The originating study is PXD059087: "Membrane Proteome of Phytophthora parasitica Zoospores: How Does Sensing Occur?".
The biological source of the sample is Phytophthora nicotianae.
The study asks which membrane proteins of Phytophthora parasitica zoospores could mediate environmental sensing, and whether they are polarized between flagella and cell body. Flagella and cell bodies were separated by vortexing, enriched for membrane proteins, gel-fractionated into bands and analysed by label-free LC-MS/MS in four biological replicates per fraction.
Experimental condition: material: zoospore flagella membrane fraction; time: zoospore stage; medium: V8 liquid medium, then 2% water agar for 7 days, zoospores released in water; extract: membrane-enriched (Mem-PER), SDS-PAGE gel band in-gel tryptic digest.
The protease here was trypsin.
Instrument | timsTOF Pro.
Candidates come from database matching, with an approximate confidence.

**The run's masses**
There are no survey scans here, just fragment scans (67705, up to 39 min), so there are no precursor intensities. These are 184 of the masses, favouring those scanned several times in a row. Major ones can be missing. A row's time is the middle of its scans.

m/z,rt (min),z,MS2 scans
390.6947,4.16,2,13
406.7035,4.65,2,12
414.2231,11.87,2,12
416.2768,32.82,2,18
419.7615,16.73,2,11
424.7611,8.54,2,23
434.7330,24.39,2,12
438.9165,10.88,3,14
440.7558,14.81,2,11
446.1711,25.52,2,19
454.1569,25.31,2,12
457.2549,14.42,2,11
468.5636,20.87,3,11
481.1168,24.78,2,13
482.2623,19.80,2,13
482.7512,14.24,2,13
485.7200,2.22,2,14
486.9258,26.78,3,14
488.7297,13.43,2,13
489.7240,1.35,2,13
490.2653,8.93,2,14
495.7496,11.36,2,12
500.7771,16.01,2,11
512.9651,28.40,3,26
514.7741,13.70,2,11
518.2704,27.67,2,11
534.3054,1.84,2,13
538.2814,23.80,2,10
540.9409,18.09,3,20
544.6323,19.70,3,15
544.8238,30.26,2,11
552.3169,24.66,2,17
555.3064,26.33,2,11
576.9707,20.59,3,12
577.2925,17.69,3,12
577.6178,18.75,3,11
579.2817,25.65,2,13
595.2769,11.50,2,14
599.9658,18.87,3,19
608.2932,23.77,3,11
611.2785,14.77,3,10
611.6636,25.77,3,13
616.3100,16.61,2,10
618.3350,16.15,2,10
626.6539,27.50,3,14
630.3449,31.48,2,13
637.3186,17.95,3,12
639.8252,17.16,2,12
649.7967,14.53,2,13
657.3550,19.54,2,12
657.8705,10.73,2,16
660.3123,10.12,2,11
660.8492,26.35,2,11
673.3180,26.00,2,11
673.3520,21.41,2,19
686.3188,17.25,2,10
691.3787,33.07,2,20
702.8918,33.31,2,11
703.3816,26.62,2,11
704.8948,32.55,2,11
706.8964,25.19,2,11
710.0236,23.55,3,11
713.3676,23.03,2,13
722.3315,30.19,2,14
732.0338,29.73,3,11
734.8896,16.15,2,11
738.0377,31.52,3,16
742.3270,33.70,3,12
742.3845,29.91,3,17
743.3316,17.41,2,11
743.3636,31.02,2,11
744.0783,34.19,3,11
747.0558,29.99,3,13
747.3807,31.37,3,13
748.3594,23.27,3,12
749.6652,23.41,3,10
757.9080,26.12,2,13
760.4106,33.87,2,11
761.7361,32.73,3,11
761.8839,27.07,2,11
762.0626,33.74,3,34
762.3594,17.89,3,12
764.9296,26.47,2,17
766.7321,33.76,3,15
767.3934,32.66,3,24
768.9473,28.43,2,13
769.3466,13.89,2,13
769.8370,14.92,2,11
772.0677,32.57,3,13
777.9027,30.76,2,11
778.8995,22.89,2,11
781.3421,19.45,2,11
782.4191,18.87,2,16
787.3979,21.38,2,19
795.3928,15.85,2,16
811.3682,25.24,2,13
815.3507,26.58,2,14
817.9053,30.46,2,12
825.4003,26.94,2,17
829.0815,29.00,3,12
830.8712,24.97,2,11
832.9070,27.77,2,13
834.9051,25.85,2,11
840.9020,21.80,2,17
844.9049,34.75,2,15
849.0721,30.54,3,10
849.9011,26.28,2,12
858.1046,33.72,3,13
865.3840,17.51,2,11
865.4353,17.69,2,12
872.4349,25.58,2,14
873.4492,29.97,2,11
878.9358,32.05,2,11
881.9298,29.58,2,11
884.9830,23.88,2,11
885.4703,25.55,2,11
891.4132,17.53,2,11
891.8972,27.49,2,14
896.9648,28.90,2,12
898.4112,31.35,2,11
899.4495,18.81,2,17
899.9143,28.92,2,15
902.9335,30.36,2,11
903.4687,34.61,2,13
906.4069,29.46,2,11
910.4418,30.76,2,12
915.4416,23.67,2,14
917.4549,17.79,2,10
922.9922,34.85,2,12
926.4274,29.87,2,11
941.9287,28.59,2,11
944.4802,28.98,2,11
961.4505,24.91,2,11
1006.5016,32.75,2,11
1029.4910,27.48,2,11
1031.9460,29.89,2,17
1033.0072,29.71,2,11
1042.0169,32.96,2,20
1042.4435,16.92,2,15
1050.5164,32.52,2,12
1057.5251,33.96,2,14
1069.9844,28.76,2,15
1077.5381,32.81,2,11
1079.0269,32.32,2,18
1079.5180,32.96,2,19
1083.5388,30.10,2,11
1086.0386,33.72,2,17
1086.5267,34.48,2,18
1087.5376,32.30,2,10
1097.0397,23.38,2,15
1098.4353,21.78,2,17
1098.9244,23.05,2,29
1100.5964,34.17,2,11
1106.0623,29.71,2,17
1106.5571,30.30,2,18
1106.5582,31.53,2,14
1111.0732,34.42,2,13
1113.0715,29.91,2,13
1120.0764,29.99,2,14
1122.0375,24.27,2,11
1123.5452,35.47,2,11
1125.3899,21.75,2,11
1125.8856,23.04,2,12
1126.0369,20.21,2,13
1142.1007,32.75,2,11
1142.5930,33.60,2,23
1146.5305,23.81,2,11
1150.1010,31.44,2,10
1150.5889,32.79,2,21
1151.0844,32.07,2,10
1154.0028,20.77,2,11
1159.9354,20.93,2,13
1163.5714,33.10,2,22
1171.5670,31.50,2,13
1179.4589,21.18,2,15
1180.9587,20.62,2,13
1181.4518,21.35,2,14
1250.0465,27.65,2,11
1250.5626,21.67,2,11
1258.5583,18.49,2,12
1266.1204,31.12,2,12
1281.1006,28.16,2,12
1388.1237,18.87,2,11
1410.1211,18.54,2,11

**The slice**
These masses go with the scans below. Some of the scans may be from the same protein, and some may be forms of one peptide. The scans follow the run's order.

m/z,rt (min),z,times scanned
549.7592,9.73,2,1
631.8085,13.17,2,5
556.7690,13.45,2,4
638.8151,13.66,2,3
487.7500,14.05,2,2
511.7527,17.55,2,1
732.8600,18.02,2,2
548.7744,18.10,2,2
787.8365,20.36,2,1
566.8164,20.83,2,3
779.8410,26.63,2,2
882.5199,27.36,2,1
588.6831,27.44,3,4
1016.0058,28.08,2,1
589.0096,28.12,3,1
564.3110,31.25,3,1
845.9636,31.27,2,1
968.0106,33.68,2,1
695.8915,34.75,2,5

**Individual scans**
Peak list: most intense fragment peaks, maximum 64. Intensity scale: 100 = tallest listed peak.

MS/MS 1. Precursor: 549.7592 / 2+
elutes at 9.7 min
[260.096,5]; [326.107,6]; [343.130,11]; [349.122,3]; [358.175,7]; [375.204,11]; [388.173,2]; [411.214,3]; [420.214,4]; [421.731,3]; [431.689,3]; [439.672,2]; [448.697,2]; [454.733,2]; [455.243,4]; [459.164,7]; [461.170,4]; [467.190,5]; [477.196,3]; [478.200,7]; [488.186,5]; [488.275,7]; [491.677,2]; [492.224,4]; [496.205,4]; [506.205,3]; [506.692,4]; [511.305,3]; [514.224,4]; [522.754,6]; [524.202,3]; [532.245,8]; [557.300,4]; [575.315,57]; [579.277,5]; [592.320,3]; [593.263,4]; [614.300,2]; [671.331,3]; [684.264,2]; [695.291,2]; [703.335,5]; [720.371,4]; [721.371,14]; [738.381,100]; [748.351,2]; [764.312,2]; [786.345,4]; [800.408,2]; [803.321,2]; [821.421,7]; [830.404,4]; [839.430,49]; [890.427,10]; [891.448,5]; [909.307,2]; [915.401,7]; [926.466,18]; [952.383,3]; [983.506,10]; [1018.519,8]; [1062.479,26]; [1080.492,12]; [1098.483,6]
Matched peaks:
| m/z | ion |
|---|---|
| 375.204 | y3 |
| 488.275 | y4 |
| 575.315 | y5 |
| 738.381 | y6 |
| 839.430 | y7 |
| 420.214 | y7^2 |
| 926.466 | y8 |
| 524.202 | b5 |
| 952.383 | b9 |
| 358.175 | y3-NH3 |
| 557.300 | y5-H2O |
| 720.371 | y6-H2O |
| 821.421 | y7-H2O |
| 411.214 | y7-H2O^2 |
| 454.733 | y8-H2O^2 |
| 343.130 | b4-H2O |
| 496.205 | a5 |
Best match: DGSTYSLNNK (0.99)

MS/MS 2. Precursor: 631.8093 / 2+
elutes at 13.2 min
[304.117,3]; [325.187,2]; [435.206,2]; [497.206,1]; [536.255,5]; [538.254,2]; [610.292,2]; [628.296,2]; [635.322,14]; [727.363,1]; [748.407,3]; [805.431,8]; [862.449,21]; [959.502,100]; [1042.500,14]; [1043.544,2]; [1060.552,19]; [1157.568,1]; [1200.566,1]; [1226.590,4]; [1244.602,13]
Matched peaks:
| m/z | ion |
|---|---|
| 435.206 | y4 |
| 536.255 | y5 |
| 635.322 | y6 |
| 748.407 | y7 |
| 805.431 | y8 |
| 862.449 | y9 |
| 959.502 | y10 |
| 1060.552 | y11 |
| 304.117 | b3 |
| 628.296 | b7 |
| 727.363 | b8 |
| 1157.568 | y12-H2O |
| 497.206 | b6-H2O |
| 610.292 | b7-H2O |
| 325.187 | int(PGGI) |
Best match: SDTPGGIVTC(cam)GAK (0.99)

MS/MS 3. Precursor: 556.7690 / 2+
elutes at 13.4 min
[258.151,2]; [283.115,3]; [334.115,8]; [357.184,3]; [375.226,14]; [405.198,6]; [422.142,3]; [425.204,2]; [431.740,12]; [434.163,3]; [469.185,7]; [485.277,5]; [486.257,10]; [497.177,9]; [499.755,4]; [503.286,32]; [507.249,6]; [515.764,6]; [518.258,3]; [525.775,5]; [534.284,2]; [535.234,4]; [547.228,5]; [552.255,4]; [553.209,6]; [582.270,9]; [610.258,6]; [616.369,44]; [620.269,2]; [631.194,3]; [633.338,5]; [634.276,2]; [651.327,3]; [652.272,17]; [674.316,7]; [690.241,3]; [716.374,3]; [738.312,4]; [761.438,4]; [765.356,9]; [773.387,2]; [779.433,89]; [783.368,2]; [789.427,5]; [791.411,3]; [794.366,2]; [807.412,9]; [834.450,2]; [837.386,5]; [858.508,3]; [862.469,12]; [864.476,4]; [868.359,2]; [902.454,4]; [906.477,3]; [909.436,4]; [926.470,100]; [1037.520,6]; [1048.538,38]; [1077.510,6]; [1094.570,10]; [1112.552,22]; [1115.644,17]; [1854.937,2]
Matched peaks:
| m/z | ion |
|---|---|
| 375.226 | y3 |
| 503.286 | y4 |
| 616.369 | y5 |
| 779.433 | y6 |
| 926.470 | y7 |
| 497.177 | b4 |
| 610.258 | b5 |
| 738.312 | b6 |
| 837.386 | b7 |
| 485.277 | y4-H2O |
| 486.257 | y4-NH3 |
| 862.469 | y7-CH4SO |
| 909.436 | y7-NH3 |
| 674.316 | b6-CH4SO |
| 773.387 | b7-CH4SO |
| 552.255 | int(M(ox)YIQ) |
Best match: GEM(ox)YIQVEK (0.99)

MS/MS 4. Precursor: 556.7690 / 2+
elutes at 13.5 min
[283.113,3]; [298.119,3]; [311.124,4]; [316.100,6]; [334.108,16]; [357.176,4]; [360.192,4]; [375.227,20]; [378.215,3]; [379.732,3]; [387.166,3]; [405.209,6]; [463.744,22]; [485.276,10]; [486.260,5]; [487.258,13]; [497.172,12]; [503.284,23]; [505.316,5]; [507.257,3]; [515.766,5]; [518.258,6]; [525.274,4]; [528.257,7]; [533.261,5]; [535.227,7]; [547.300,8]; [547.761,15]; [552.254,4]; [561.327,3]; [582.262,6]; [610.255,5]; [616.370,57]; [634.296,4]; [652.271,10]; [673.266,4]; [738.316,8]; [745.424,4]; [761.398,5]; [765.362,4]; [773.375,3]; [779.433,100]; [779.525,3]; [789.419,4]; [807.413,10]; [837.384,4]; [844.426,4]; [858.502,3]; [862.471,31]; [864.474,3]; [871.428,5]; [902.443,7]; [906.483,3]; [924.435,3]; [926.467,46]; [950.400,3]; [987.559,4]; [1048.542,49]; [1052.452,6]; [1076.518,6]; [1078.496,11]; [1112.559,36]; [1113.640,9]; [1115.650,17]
The same precursor as scan 3 and at about the same time. Recurring here: scan 3's b5, b6, b7, y3, y4, y5, y6 and y7.
Matched peaks:
| m/z | ion |
|---|---|
| 375.227 | y3 |
| 503.284 | y4 |
| 616.370 | y5 |
| 779.433 | y6 |
| 926.467 | y7 |
| 528.257 | y8^2 |
| 334.108 | b3 |
| 497.172 | b4 |
| 610.255 | b5 |
| 738.316 | b6 |
| 837.384 | b7 |
| 485.276 | y4-H2O |
| 486.260 | y4-NH3 |
| 862.471 | y7-CH4SO |
| 316.100 | b3-H2O |
| 582.262 | a5 |
| 547.761 | p-H2O^2 |
| 357.176 | int(QVE) |
| 552.254 | int(M(ox)YIQ) |
Best match: GEM(ox)YIQVEK (0.99)

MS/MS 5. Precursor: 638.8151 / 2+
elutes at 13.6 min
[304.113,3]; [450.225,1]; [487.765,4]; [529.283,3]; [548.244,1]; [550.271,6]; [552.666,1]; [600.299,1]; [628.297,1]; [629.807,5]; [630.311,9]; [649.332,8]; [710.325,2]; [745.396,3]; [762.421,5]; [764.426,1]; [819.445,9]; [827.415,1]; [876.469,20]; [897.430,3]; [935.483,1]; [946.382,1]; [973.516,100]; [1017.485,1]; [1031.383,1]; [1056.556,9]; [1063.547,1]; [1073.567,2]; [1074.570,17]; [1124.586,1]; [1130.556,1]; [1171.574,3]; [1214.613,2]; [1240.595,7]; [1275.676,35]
Relative to scan 2, the neutral mass is about 14.01 Da heavier. Shared peaks include scan 2's b3 and b7. Shifted by that mass: that scan's y5 to 550.271, y6 to 649.332, y7 to 762.421, y8 to 819.445, y9 to 876.469.
Matched peaks:
| m/z | ion |
|---|---|
| 550.271 | y5 |
| 649.332 | y6 |
| 762.421 | y7 |
| 819.445 | y8 |
| 876.469 | y9 |
| 973.516 | y10 |
| 1074.570 | y11 |
| 304.113 | b3 |
| 628.297 | b7 |
| 745.396 | y7-NH3 |
| 1056.556 | y11-H2O |
| 529.283 | y11-NH3^2 |
| 1171.574 | y12-H2O |
| 600.299 | a7 |
| 629.807 | p-H2O^2 |
| 630.311 | p-NH3^2 |
Best match: SDTPGGIVTC(pam)GAK (0.70)

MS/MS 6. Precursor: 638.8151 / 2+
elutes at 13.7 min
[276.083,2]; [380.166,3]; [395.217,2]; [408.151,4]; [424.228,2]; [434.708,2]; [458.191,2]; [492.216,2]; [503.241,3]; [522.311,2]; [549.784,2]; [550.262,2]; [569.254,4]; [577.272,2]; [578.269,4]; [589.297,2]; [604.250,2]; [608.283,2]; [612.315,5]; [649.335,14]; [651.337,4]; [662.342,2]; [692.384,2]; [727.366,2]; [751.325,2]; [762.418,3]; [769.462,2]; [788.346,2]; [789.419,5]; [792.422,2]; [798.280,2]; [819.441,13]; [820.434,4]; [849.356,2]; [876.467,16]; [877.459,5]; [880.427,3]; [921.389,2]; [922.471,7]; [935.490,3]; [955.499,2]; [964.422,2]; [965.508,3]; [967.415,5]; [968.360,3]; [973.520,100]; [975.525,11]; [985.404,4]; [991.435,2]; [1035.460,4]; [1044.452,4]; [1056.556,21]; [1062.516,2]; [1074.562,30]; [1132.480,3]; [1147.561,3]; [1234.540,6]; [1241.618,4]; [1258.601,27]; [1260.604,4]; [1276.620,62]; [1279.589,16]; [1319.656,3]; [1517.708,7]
Against scan 2, the neutral mass is about 14.01 Da heavier. Shared peaks include scan 2's b8. Moved by the same mass: that scan's y5 to 550.262, y6 to 649.335, y7 to 762.418, y8 to 819.441, y9 to 876.467.
Matched peaks:
| m/z | ion |
|---|---|
| 550.262 | y5 |
| 649.335 | y6 |
| 762.418 | y7 |
| 819.441 | y8 |
| 876.467 | y9 |
| 973.520 | y10 |
| 1074.562 | y11 |
| 458.191 | b5 |
| 727.366 | b8 |
| 955.499 | y10-H2O |
| 1056.556 | y11-H2O |
| 1276.620 | p |
Best match: SDTPGGIVTC(pam)GAK (0.70)

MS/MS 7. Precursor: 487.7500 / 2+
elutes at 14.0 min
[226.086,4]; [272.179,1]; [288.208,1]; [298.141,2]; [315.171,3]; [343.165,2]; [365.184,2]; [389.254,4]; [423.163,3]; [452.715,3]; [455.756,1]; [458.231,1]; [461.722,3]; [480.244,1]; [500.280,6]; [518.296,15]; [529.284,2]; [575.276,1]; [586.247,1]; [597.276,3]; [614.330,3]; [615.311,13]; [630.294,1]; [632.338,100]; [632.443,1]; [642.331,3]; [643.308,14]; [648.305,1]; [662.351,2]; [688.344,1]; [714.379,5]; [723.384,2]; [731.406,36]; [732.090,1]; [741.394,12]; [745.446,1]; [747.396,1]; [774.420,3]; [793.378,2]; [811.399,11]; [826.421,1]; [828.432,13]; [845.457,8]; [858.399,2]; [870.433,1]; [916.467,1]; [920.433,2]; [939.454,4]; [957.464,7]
Matched peaks:
| m/z | ion |
|---|---|
| 288.208 | y2 |
| 389.254 | y3 |
| 518.296 | y4 |
| 632.338 | y5 |
| 731.406 | y6 |
| 845.457 | y7 |
| 343.165 | b3 |
| 586.247 | b5 |
| 500.280 | y4-H2O |
| 614.330 | y5-H2O |
| 615.311 | y5-NH3 |
| 714.379 | y6-NH3 |
| 828.432 | y7-NH3 |
| 226.086 | b2-H2O |
| 315.171 | a3 |
| 458.231 | int(NETI) |
Best match: (ac)-SNVNETIR (0.99)

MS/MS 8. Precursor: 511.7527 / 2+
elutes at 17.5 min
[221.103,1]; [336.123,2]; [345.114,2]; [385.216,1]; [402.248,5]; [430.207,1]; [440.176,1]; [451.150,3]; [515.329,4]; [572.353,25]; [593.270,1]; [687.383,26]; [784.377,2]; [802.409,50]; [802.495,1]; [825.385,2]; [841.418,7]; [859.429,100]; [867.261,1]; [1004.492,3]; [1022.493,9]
Matched peaks:
| m/z | ion |
|---|---|
| 402.248 | y3 |
| 515.329 | y4 |
| 572.353 | y5 |
| 687.383 | y6 |
| 802.409 | y7 |
| 859.429 | y8 |
| 336.123 | b3 |
| 451.150 | b4 |
| 385.216 | y3-NH3 |
| 841.418 | y8-H2O |
| 1022.493 | p |
Best match: YGDDGLNLR (0.99)

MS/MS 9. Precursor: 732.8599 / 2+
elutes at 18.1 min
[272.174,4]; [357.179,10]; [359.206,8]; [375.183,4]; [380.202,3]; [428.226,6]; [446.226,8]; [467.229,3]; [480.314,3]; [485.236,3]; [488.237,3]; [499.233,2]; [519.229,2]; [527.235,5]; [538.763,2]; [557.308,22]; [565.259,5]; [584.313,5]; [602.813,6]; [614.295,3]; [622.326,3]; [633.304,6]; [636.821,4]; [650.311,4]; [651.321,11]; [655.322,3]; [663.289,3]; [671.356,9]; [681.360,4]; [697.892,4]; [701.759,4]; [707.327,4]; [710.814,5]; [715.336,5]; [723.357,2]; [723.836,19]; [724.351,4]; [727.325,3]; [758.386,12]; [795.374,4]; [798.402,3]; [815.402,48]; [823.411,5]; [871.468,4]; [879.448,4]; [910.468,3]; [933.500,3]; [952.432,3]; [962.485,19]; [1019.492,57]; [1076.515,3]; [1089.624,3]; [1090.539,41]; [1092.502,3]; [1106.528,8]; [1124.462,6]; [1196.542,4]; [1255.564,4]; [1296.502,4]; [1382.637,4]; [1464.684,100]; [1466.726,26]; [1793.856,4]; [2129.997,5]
Matched peaks:
| m/z | ion |
|---|---|
| 272.174 | y2 |
| 359.206 | y3 |
| 557.308 | y5 |
| 671.356 | y6 |
| 758.386 | y7 |
| 815.402 | y8 |
| 962.485 | y9 |
| 1019.492 | y10 |
| 1090.539 | y11 |
| 375.183 | b4 |
| 446.226 | b5 |
| 650.311 | b7 |
| 707.327 | b8 |
| 1106.528 | b12 |
| 636.821 | y13-H2O^2 |
| 357.179 | b4-H2O |
| 485.236 | b6-H2O |
| 622.326 | a7 |
| 724.351 | p-NH3^2 |
Best match: SSSIAGFGSNPTSPR (0.99)

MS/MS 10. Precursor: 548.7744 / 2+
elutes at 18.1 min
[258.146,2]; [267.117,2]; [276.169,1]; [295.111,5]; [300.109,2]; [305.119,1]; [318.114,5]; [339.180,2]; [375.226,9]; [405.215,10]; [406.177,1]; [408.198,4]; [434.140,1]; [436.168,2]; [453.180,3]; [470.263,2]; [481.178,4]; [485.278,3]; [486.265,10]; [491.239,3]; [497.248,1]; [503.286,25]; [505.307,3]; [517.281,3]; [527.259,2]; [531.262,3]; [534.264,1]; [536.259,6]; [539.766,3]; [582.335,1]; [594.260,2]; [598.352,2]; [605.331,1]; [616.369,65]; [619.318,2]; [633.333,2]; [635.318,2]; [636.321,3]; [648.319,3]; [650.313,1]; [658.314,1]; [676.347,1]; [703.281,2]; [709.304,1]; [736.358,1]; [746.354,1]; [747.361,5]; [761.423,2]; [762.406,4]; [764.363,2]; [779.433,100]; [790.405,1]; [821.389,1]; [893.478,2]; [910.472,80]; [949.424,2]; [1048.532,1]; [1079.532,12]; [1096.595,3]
Relative to scan 3, the neutral mass is about 15.99 Da lighter. Recurring here: scan 3's y3, y4, y5 and y6. Moved by the same mass: scan 3's b4 to 481.178, b5 to 594.260, b7 to 821.389, y7 to 910.472.
Matched peaks:
| m/z | ion |
|---|---|
| 375.226 | y3 |
| 503.286 | y4 |
| 616.369 | y5 |
| 779.433 | y6 |
| 910.472 | y7 |
| 318.114 | b3 |
| 481.178 | b4 |
| 594.260 | b5 |
| 821.389 | b7 |
| 258.146 | y2-H2O |
| 485.278 | y4-H2O |
| 598.352 | y5-H2O |
| 761.423 | y6-H2O |
| 762.406 | y6-NH3 |
| 453.180 | a4 |
| 539.766 | p-H2O^2 |
| 267.117 | int(MY-CO) |
| 295.111 | int(MY) |
| 405.215 | int(YIQ) |
| 408.198 | int(MYI) |
| 470.263 | int(IQVE) |
| 536.259 | int(MYIQ) |
Best match: GEMYIQVEK (0.99)

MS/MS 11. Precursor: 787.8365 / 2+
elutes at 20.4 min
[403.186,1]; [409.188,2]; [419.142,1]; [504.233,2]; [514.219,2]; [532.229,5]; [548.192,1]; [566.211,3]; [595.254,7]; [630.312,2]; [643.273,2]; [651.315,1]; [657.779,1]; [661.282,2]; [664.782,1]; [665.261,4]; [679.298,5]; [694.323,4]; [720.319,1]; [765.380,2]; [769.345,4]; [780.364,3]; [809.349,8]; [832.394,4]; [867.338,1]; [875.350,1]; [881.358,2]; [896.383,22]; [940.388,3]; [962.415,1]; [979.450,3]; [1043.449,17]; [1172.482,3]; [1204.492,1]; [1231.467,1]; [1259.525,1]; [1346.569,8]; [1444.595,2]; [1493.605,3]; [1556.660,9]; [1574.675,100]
Matched peaks:
| m/z | ion |
|---|---|
| 409.188 | y3 |
| 595.254 | y5 |
| 694.323 | y6 |
| 809.349 | y7 |
| 896.383 | y8 |
| 1043.449 | y9 |
| 1172.482 | y10 |
| 1259.525 | y11 |
| 1346.569 | y12 |
| 403.186 | b4 |
| 532.229 | b5 |
| 679.298 | b6 |
| 881.358 | b8 |
| 979.450 | y9-CH4SO |
| 664.782 | y12-H2O^2 |
| 514.219 | b5-H2O |
| 661.282 | b6-H2O |
| 962.415 | b9-H2O |
| 504.233 | a5 |
| 1574.675 | p |
| 419.142 | int(DSSE) |
Best match: IDSSEFSDVDAM(ox)SR (0.99)

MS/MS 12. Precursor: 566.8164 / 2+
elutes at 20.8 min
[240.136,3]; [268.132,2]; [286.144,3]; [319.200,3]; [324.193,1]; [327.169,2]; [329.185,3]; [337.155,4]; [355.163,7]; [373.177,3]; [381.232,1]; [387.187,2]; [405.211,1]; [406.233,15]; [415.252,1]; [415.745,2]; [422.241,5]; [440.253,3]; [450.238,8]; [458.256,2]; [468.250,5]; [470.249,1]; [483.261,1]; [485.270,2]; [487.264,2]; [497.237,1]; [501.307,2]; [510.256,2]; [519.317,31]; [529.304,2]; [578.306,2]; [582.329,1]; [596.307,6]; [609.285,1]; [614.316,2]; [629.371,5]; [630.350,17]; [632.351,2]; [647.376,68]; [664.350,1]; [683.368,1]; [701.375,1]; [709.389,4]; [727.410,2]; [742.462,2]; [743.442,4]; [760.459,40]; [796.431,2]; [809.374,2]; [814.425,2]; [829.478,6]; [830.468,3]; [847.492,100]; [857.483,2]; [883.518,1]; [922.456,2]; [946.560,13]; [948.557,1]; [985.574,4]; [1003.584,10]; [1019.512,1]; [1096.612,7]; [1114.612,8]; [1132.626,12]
Matched peaks:
| m/z | ion |
|---|---|
| 319.200 | y3 |
| 406.233 | y4 |
| 519.317 | y5 |
| 647.376 | y6 |
| 324.193 | y6^2 |
| 760.459 | y7 |
| 847.492 | y8 |
| 946.560 | y9 |
| 1003.584 | y10 |
| 286.144 | b3 |
| 373.177 | b4 |
| 614.316 | b6 |
| 727.410 | b7 |
| 814.425 | b8 |
| 501.307 | y5-H2O |
| 629.371 | y6-H2O |
| 630.350 | y6-NH3 |
| 742.462 | y7-H2O |
| 743.442 | y7-NH3 |
| 829.478 | y8-H2O |
| 830.468 | y8-NH3 |
| 415.252 | y8-H2O^2 |
| 415.745 | y8-NH3^2 |
| 985.574 | y10-H2O |
| 268.132 | b3-H2O |
| 355.163 | b4-H2O |
| 468.250 | b5-H2O |
| 596.307 | b6-H2O |
| 709.389 | b7-H2O |
| 796.431 | b8-H2O |
| 1132.626 | p |
| 329.185 | int(SLQ) |
Best match: EGVSLQLSATK (0.99)

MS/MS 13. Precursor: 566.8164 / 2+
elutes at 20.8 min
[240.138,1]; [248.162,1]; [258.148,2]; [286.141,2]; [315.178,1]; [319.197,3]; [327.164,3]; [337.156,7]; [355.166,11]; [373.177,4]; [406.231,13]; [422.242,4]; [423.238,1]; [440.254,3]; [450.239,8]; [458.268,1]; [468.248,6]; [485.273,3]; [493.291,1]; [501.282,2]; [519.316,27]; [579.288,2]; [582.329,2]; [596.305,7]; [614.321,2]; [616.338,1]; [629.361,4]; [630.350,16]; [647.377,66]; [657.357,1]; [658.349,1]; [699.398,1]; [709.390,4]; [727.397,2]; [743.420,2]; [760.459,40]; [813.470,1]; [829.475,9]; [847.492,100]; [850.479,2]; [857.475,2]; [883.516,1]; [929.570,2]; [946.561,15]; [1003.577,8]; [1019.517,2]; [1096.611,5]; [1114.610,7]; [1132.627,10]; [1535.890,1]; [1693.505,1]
The same precursor as scan 12 and at about the same time. The peaks in common include that scan's y3, y4, y5, y6, y7, y8, y9 and y10.
Matched peaks:
| m/z | ion |
|---|---|
| 248.162 | y2 |
| 319.197 | y3 |
| 406.231 | y4 |
| 519.316 | y5 |
| 647.377 | y6 |
| 760.459 | y7 |
| 847.492 | y8 |
| 946.561 | y9 |
| 1003.577 | y10 |
| 286.141 | b3 |
| 373.177 | b4 |
| 614.321 | b6 |
| 727.397 | b7 |
| 629.361 | y6-H2O |
| 630.350 | y6-NH3 |
| 829.475 | y8-H2O |
| 493.291 | y10-H2O^2 |
| 355.166 | b4-H2O |
| 468.248 | b5-H2O |
| 596.305 | b6-H2O |
| 709.390 | b7-H2O |
| 258.148 | a3 |
| 1132.627 | p |
Best match: EGVSLQLSATK (0.99)

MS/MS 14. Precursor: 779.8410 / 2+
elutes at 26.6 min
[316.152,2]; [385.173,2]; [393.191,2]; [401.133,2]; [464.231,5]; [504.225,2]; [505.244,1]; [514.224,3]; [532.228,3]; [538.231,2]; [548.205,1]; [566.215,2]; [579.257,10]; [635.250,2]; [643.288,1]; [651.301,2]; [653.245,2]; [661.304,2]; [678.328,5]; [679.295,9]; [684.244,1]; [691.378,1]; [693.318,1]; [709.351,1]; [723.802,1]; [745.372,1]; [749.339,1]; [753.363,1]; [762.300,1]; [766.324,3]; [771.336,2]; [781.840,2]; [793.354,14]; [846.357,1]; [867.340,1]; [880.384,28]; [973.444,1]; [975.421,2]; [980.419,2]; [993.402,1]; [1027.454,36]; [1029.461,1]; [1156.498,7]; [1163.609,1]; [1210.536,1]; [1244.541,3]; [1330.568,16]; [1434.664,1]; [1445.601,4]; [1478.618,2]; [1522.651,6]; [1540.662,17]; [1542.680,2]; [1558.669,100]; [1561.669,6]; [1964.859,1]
Compared with scan 11, the neutral mass is about 15.99 Da lighter. Shared peaks include scan 11's b5 and b6. Moved by the same mass: that scan's y3 to 393.191, y5 to 579.257, y6 to 678.328, y7 to 793.354, y8 to 880.384.
Matched peaks:
| m/z | ion |
|---|---|
| 393.191 | y3 |
| 464.231 | y4 |
| 579.257 | y5 |
| 678.328 | y6 |
| 793.354 | y7 |
| 880.384 | y8 |
| 1027.454 | y9 |
| 514.224 | y9^2 |
| 1156.498 | y10 |
| 1330.568 | y12 |
| 1445.601 | y13 |
| 316.152 | b3 |
| 532.228 | b5 |
| 679.295 | b6 |
| 766.324 | b7 |
| 980.419 | b9 |
| 661.304 | y6-NH3 |
| 385.173 | b4-H2O |
| 651.301 | a6 |
| 771.336 | p-NH3^2 |
| 1558.669 | p |
Best match: IDSSEFSDVDAMSR (0.99)

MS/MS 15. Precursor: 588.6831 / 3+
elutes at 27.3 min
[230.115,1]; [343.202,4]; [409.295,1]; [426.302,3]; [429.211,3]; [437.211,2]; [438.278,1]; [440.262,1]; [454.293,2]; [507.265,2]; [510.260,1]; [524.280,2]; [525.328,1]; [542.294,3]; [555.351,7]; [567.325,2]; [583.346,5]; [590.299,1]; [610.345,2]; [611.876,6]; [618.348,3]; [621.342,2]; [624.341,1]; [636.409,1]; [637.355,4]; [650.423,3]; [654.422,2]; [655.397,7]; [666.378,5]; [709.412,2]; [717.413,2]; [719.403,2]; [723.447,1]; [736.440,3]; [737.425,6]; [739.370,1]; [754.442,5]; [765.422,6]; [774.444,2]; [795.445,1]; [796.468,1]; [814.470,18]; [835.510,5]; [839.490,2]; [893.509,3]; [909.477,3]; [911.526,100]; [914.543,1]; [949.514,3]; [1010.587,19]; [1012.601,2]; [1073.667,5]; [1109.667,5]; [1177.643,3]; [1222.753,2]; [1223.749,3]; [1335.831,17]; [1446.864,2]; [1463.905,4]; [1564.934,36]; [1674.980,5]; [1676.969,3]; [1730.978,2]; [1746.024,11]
Matched peaks:
| m/z | ion |
|---|---|
| 618.348 | y5 |
| 717.413 | y6 |
| 814.470 | y7 |
| 911.526 | y8 |
| 1010.587 | y9 |
| 1109.667 | y10 |
| 1222.753 | y11 |
| 611.876 | y11^2 |
| 1335.831 | y12 |
| 1463.905 | y13 |
| 1564.934 | y14 |
| 429.211 | b4 |
| 542.294 | b5 |
| 754.442 | b7 |
| 796.468 | y7-H2O |
| 893.509 | y8-H2O |
| 1446.864 | y13-NH3 |
| 723.447 | y13-H2O^2 |
| 1674.980 | y15-H2O |
| 524.280 | b5-H2O |
| 736.440 | b7-H2O |
| 737.425 | b7-NH3 |
| 835.510 | b8-H2O |
| 230.115 | int(QT) |
| 1223.749 | y11 13C |
Best match: AQTQLLVVPPVKDEVK (0.99)

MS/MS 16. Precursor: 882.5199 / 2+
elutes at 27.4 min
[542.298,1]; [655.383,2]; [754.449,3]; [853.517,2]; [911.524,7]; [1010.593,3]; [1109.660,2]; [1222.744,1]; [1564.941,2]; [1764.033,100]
Same neutral mass as scan 15, at another charge and at about the same time. The peaks in common include scan 15's b5, b7, y8, y9, y10, y11 and y14.
Matched peaks:
| m/z | ion |
|---|---|
| 911.524 | y8 |
| 1010.593 | y9 |
| 1109.660 | y10 |
| 1222.744 | y11 |
| 1564.941 | y14 |
| 542.298 | b5 |
| 655.383 | b6 |
| 754.449 | b7 |
| 853.517 | b8 |
| 1764.033 | p |
Best match: AQTQLLVVPPVKDEVK (0.90)

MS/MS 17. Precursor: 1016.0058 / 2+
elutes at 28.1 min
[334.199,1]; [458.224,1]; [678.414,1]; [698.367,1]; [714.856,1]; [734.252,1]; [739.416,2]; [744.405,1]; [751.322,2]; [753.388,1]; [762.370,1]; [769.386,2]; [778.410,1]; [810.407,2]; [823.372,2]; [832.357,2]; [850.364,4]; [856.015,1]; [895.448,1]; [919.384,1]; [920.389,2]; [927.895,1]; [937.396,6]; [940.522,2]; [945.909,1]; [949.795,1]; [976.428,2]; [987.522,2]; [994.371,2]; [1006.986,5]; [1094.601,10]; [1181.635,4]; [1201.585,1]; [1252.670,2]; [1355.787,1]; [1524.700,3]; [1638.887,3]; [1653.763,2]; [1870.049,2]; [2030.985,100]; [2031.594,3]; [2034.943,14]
Matched peaks:
| m/z | ion |
|---|---|
| 744.405 | y8 |
| 940.522 | y10 |
| 1094.601 | y12 |
| 1181.635 | y13 |
| 1252.670 | y14 |
| 850.364 | b9 |
| 937.396 | b10 |
| 832.357 | b9-H2O |
| 919.384 | b10-H2O |
| 1006.986 | p-H2O^2 |
| 2030.985 | p |
Best match: SSSMTN(deam)GLASPGPVDAAAVAAR (0.50)

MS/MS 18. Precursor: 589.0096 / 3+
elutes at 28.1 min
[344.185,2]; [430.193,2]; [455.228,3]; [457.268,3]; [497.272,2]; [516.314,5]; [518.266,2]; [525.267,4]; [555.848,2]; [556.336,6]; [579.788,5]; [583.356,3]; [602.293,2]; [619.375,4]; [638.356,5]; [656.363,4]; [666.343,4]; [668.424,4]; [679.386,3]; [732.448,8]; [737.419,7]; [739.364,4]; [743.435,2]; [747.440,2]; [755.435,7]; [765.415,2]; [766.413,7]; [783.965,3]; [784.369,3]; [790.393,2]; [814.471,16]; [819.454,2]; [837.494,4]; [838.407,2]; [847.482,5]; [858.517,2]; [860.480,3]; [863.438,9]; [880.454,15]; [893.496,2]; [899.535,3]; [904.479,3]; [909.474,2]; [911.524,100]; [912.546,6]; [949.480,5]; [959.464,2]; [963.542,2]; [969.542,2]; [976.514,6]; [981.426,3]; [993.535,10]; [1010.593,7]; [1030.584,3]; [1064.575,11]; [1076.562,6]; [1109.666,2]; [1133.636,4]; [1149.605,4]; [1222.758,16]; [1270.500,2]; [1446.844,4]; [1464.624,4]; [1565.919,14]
Against scan 15, the neutral mass is about 0.98 Da heavier. Recurring here: that scan's y7, y8, y9, y10 and y11. Moved by the same mass: scan 15's b4 to 430.193, b7 to 755.435.
Matched peaks:
| m/z | ion |
|---|---|
| 814.471 | y7 |
| 911.524 | y8 |
| 1010.593 | y9 |
| 1109.666 | y10 |
| 1222.758 | y11 |
| 668.424 | y12^2 |
| 732.448 | y13^2 |
| 847.482 | y15^2 |
| 430.193 | b4 |
| 656.363 | b6 |
| 755.435 | b7 |
| 1446.844 | y13-NH3 |
| 525.267 | b5-H2O |
| 638.356 | b6-H2O |
| 737.419 | b7-H2O |
| 1030.584 | b10-H2O |
Best match: AQ(deam)TQLLVVPPVKDEVK (0.85) or AQTQ(deam)LLVVPPVKDEVK (0.10)
Localization is not certain.

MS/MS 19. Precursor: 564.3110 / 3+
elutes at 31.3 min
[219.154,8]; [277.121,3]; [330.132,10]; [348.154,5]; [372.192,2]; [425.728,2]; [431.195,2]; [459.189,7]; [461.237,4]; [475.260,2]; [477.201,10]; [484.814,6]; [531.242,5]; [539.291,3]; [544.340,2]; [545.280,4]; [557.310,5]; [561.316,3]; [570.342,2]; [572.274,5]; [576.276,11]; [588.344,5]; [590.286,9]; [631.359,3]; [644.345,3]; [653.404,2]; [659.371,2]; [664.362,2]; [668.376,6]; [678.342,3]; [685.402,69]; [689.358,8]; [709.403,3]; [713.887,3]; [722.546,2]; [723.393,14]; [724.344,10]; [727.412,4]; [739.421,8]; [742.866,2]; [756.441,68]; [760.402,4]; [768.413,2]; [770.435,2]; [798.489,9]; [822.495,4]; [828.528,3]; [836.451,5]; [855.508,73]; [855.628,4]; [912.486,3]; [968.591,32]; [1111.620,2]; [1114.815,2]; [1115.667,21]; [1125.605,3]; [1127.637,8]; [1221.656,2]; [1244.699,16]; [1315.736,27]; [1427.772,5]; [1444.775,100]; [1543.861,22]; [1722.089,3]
Matched peaks:
| m/z | ion |
|---|---|
| 475.260 | y4 |
| 588.344 | y5 |
| 685.402 | y6 |
| 756.441 | y7 |
| 855.508 | y8 |
| 968.591 | y9 |
| 1115.667 | y10 |
| 1244.699 | y11 |
| 1315.736 | y12 |
| 1444.775 | y13 |
| 1543.861 | y14 |
| 576.276 | b5 |
| 570.342 | y5-H2O |
| 668.376 | y6-NH3 |
| 739.421 | y7-NH3 |
| 1427.772 | y13-NH3 |
| 713.887 | y13-H2O^2 |
| 277.121 | int(EF) |
| 330.132 | int(EAE) |
| 348.154 | int(AEF) |
| 477.201 | int(EAEF) |
Best match: FVEAEFIVAPIRGDK (0.99)

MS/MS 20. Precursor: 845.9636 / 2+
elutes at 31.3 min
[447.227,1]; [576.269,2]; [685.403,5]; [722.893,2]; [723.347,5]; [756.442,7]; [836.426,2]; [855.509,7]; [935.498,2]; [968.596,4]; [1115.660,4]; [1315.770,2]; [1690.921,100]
Same neutral mass as scan 19, at another charge and at about the same time. The peaks in common include scan 19's b5, y6, y7, y8, y9 and y10.
Matched peaks:
| m/z | ion |
|---|---|
| 685.403 | y6 |
| 756.442 | y7 |
| 855.509 | y8 |
| 968.596 | y9 |
| 1115.660 | y10 |
| 722.893 | y13^2 |
| 447.227 | b4 |
| 576.269 | b5 |
| 723.347 | b6 |
| 836.426 | b7 |
| 935.498 | b8 |
| 1690.921 | p |
Best match: FVEAEFIVAPIRGDK (0.99)

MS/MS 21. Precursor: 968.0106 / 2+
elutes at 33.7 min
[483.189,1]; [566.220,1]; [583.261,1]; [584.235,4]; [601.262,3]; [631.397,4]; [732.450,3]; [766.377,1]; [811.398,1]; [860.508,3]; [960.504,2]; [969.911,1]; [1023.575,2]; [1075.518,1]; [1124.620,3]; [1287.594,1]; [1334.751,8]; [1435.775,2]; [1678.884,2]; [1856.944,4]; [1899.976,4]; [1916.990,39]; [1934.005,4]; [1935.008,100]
Matched peaks:
| m/z | ion |
|---|---|
| 631.397 | y5 |
| 732.450 | y6 |
| 860.508 | y7 |
| 1023.575 | y8 |
| 1124.620 | y9 |
| 1334.751 | y11 |
| 1435.775 | y12 |
| 1678.884 | y15 |
| 601.262 | b6 |
| 811.398 | b8 |
| 1075.518 | b10 |
| 483.189 | b5-NH3 |
| 583.261 | b6-H2O |
| 584.235 | b6-NH3 |
| 1287.594 | b12-NH3 |
| 1935.008 | p |
Best match: QQAN(deam)GTPLTYQTPFVLR (0.90)

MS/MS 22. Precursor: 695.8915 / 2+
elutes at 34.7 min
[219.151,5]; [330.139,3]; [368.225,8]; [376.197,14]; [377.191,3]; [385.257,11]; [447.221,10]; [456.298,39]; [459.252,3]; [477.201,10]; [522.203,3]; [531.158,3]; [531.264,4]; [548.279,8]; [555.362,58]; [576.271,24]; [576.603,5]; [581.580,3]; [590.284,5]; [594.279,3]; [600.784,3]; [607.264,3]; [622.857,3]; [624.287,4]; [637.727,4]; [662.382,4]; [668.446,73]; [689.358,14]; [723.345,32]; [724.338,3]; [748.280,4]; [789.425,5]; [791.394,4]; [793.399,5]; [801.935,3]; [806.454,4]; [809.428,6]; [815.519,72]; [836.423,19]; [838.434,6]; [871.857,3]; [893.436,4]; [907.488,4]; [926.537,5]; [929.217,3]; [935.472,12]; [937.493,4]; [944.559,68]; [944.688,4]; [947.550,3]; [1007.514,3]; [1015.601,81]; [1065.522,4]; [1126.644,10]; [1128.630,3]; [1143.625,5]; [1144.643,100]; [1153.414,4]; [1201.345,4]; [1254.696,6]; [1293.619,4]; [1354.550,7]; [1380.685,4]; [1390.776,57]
Against scan 19, this peptide measures about 300.14 Da lighter. Recurring here: that scan's b5. Moved by the same mass: that scan's y6 to 385.257 (y3 here), y7 to 456.298 (y4 here), y8 to 555.362 (y5 here), y9 to 668.446 (y6 here), y10 to 815.519 (y7 here).
Matched peaks:
| m/z | ion |
|---|---|
| 385.257 | y3 |
| 456.298 | y4 |
| 555.362 | y5 |
| 668.446 | y6 |
| 815.519 | y7 |
| 944.559 | y8 |
| 1015.601 | y9 |
| 1144.643 | y10 |
| 447.221 | b4 |
| 576.271 | b5 |
| 723.345 | b6 |
| 836.423 | b7 |
| 368.225 | y3-NH3 |
| 926.537 | y8-H2O |
| 1126.644 | y10-H2O |
| 219.151 | a2 |
| 1390.776 | p |
| 477.201 | int(EAEF) |
Best match: FVEAEFIVAPIR (0.99)

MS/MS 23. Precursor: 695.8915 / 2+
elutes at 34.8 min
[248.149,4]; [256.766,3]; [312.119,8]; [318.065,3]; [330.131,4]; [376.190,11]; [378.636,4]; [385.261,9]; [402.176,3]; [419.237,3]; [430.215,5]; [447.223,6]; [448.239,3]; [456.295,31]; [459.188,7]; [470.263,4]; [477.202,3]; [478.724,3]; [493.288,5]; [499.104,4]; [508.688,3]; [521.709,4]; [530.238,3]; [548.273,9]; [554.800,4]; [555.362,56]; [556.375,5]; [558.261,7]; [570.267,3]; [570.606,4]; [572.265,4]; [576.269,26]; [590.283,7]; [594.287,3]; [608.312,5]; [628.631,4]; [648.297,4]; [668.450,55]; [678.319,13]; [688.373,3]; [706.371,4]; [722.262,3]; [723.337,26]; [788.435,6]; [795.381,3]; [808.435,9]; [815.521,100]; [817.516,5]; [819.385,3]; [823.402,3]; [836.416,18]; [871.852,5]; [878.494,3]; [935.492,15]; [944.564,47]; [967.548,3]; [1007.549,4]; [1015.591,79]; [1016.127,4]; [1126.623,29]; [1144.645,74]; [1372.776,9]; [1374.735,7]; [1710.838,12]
Same precursor as scan 22 and at about the same time. The peaks in common include scan 22's y3, y4, y5, y6, y7, y8, y9 and y10.
Matched peaks:
| m/z | ion |
|---|---|
| 385.261 | y3 |
| 456.295 | y4 |
| 555.362 | y5 |
| 668.450 | y6 |
| 815.521 | y7 |
| 944.564 | y8 |
| 1015.591 | y9 |
| 1144.645 | y10 |
| 376.190 | b3 |
| 447.223 | b4 |
| 576.269 | b5 |
| 723.337 | b6 |
| 836.416 | b7 |
| 935.492 | b8 |
| 1126.623 | y10-H2O |
| 558.261 | b5-H2O |
| 548.273 | a5 |
| 312.119 | int(EAE-H2O) |
| 330.131 | int(EAE) |
| 477.202 | int(EAEF) |
Best match: FVEAEFIVAPIR (0.99)

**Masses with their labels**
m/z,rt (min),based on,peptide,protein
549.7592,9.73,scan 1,DGSTYSLNNK,Uncharacterized protein (W2NBC3)
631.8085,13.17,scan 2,SDTPGGIVTC(cam)GAK,Uncharacterized protein (W2NBC3)
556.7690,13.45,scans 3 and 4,GEM(ox)YIQVEK,Uncharacterized protein (W2NBC3)
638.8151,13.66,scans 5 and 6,SDTPGGIVTC(pam)GAK (uncertain),"Uncharacterized protein (W2NBC3), if the peptide is right"
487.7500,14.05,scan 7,(ac)-SNVNETIR,Uncharacterized protein (W2NBC3)
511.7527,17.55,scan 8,YGDDGLNLR,Uncharacterized protein (W2NBC3)
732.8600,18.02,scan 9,SSSIAGFGSNPTSPR,Uncharacterized protein (W2NBC3)
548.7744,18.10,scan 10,GEMYIQVEK,Uncharacterized protein (W2NBC3)
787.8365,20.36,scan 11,IDSSEFSDVDAM(ox)SR,Uncharacterized protein (W2NBC3)
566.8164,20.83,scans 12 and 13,EGVSLQLSATK,Uncharacterized protein (W2NBC3)
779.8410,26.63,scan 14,IDSSEFSDVDAMSR,Uncharacterized protein (W2NBC3)
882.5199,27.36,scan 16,AQTQLLVVPPVKDEVK,Uncharacterized protein (W2NBC3)
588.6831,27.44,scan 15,AQTQLLVVPPVKDEVK,Uncharacterized protein (W2NBC3)
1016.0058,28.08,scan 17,SSSMTN(deam)GLASPGPVDAAAVAAR (uncertain),"Uncharacterized protein (W2NBC3), if the peptide is right"
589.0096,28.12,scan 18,AQ(deam)TQLLVVPPVKDEVK (site uncertain),Uncharacterized protein (W2NBC3)
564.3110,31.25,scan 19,FVEAEFIVAPIRGDK,Uncharacterized protein (W2NBC3)
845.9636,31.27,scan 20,FVEAEFIVAPIRGDK,Uncharacterized protein (W2NBC3)
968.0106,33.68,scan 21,QQAN(deam)GTPLTYQTPFVLR,Uncharacterized protein (W2NBC3)
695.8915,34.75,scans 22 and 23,FVEAEFIVAPIR,Uncharacterized protein (W2NBC3)

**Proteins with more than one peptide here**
- Scans 1, 2, 3, 4, 7, 8, 9, 10, 11, 12, 13, 14, 15, 16, 18, 19, 20, 21, 22 and 23: 12 peptides of Uncharacterized protein (L914_09155, W2NBC3). These scans cover residues 66-73, 103-118, 121-152, 158-167, 173-192, 203-211, 234-246 and 299-327 of its 560 residues. Scans 5, 6 and 17 may belong here too.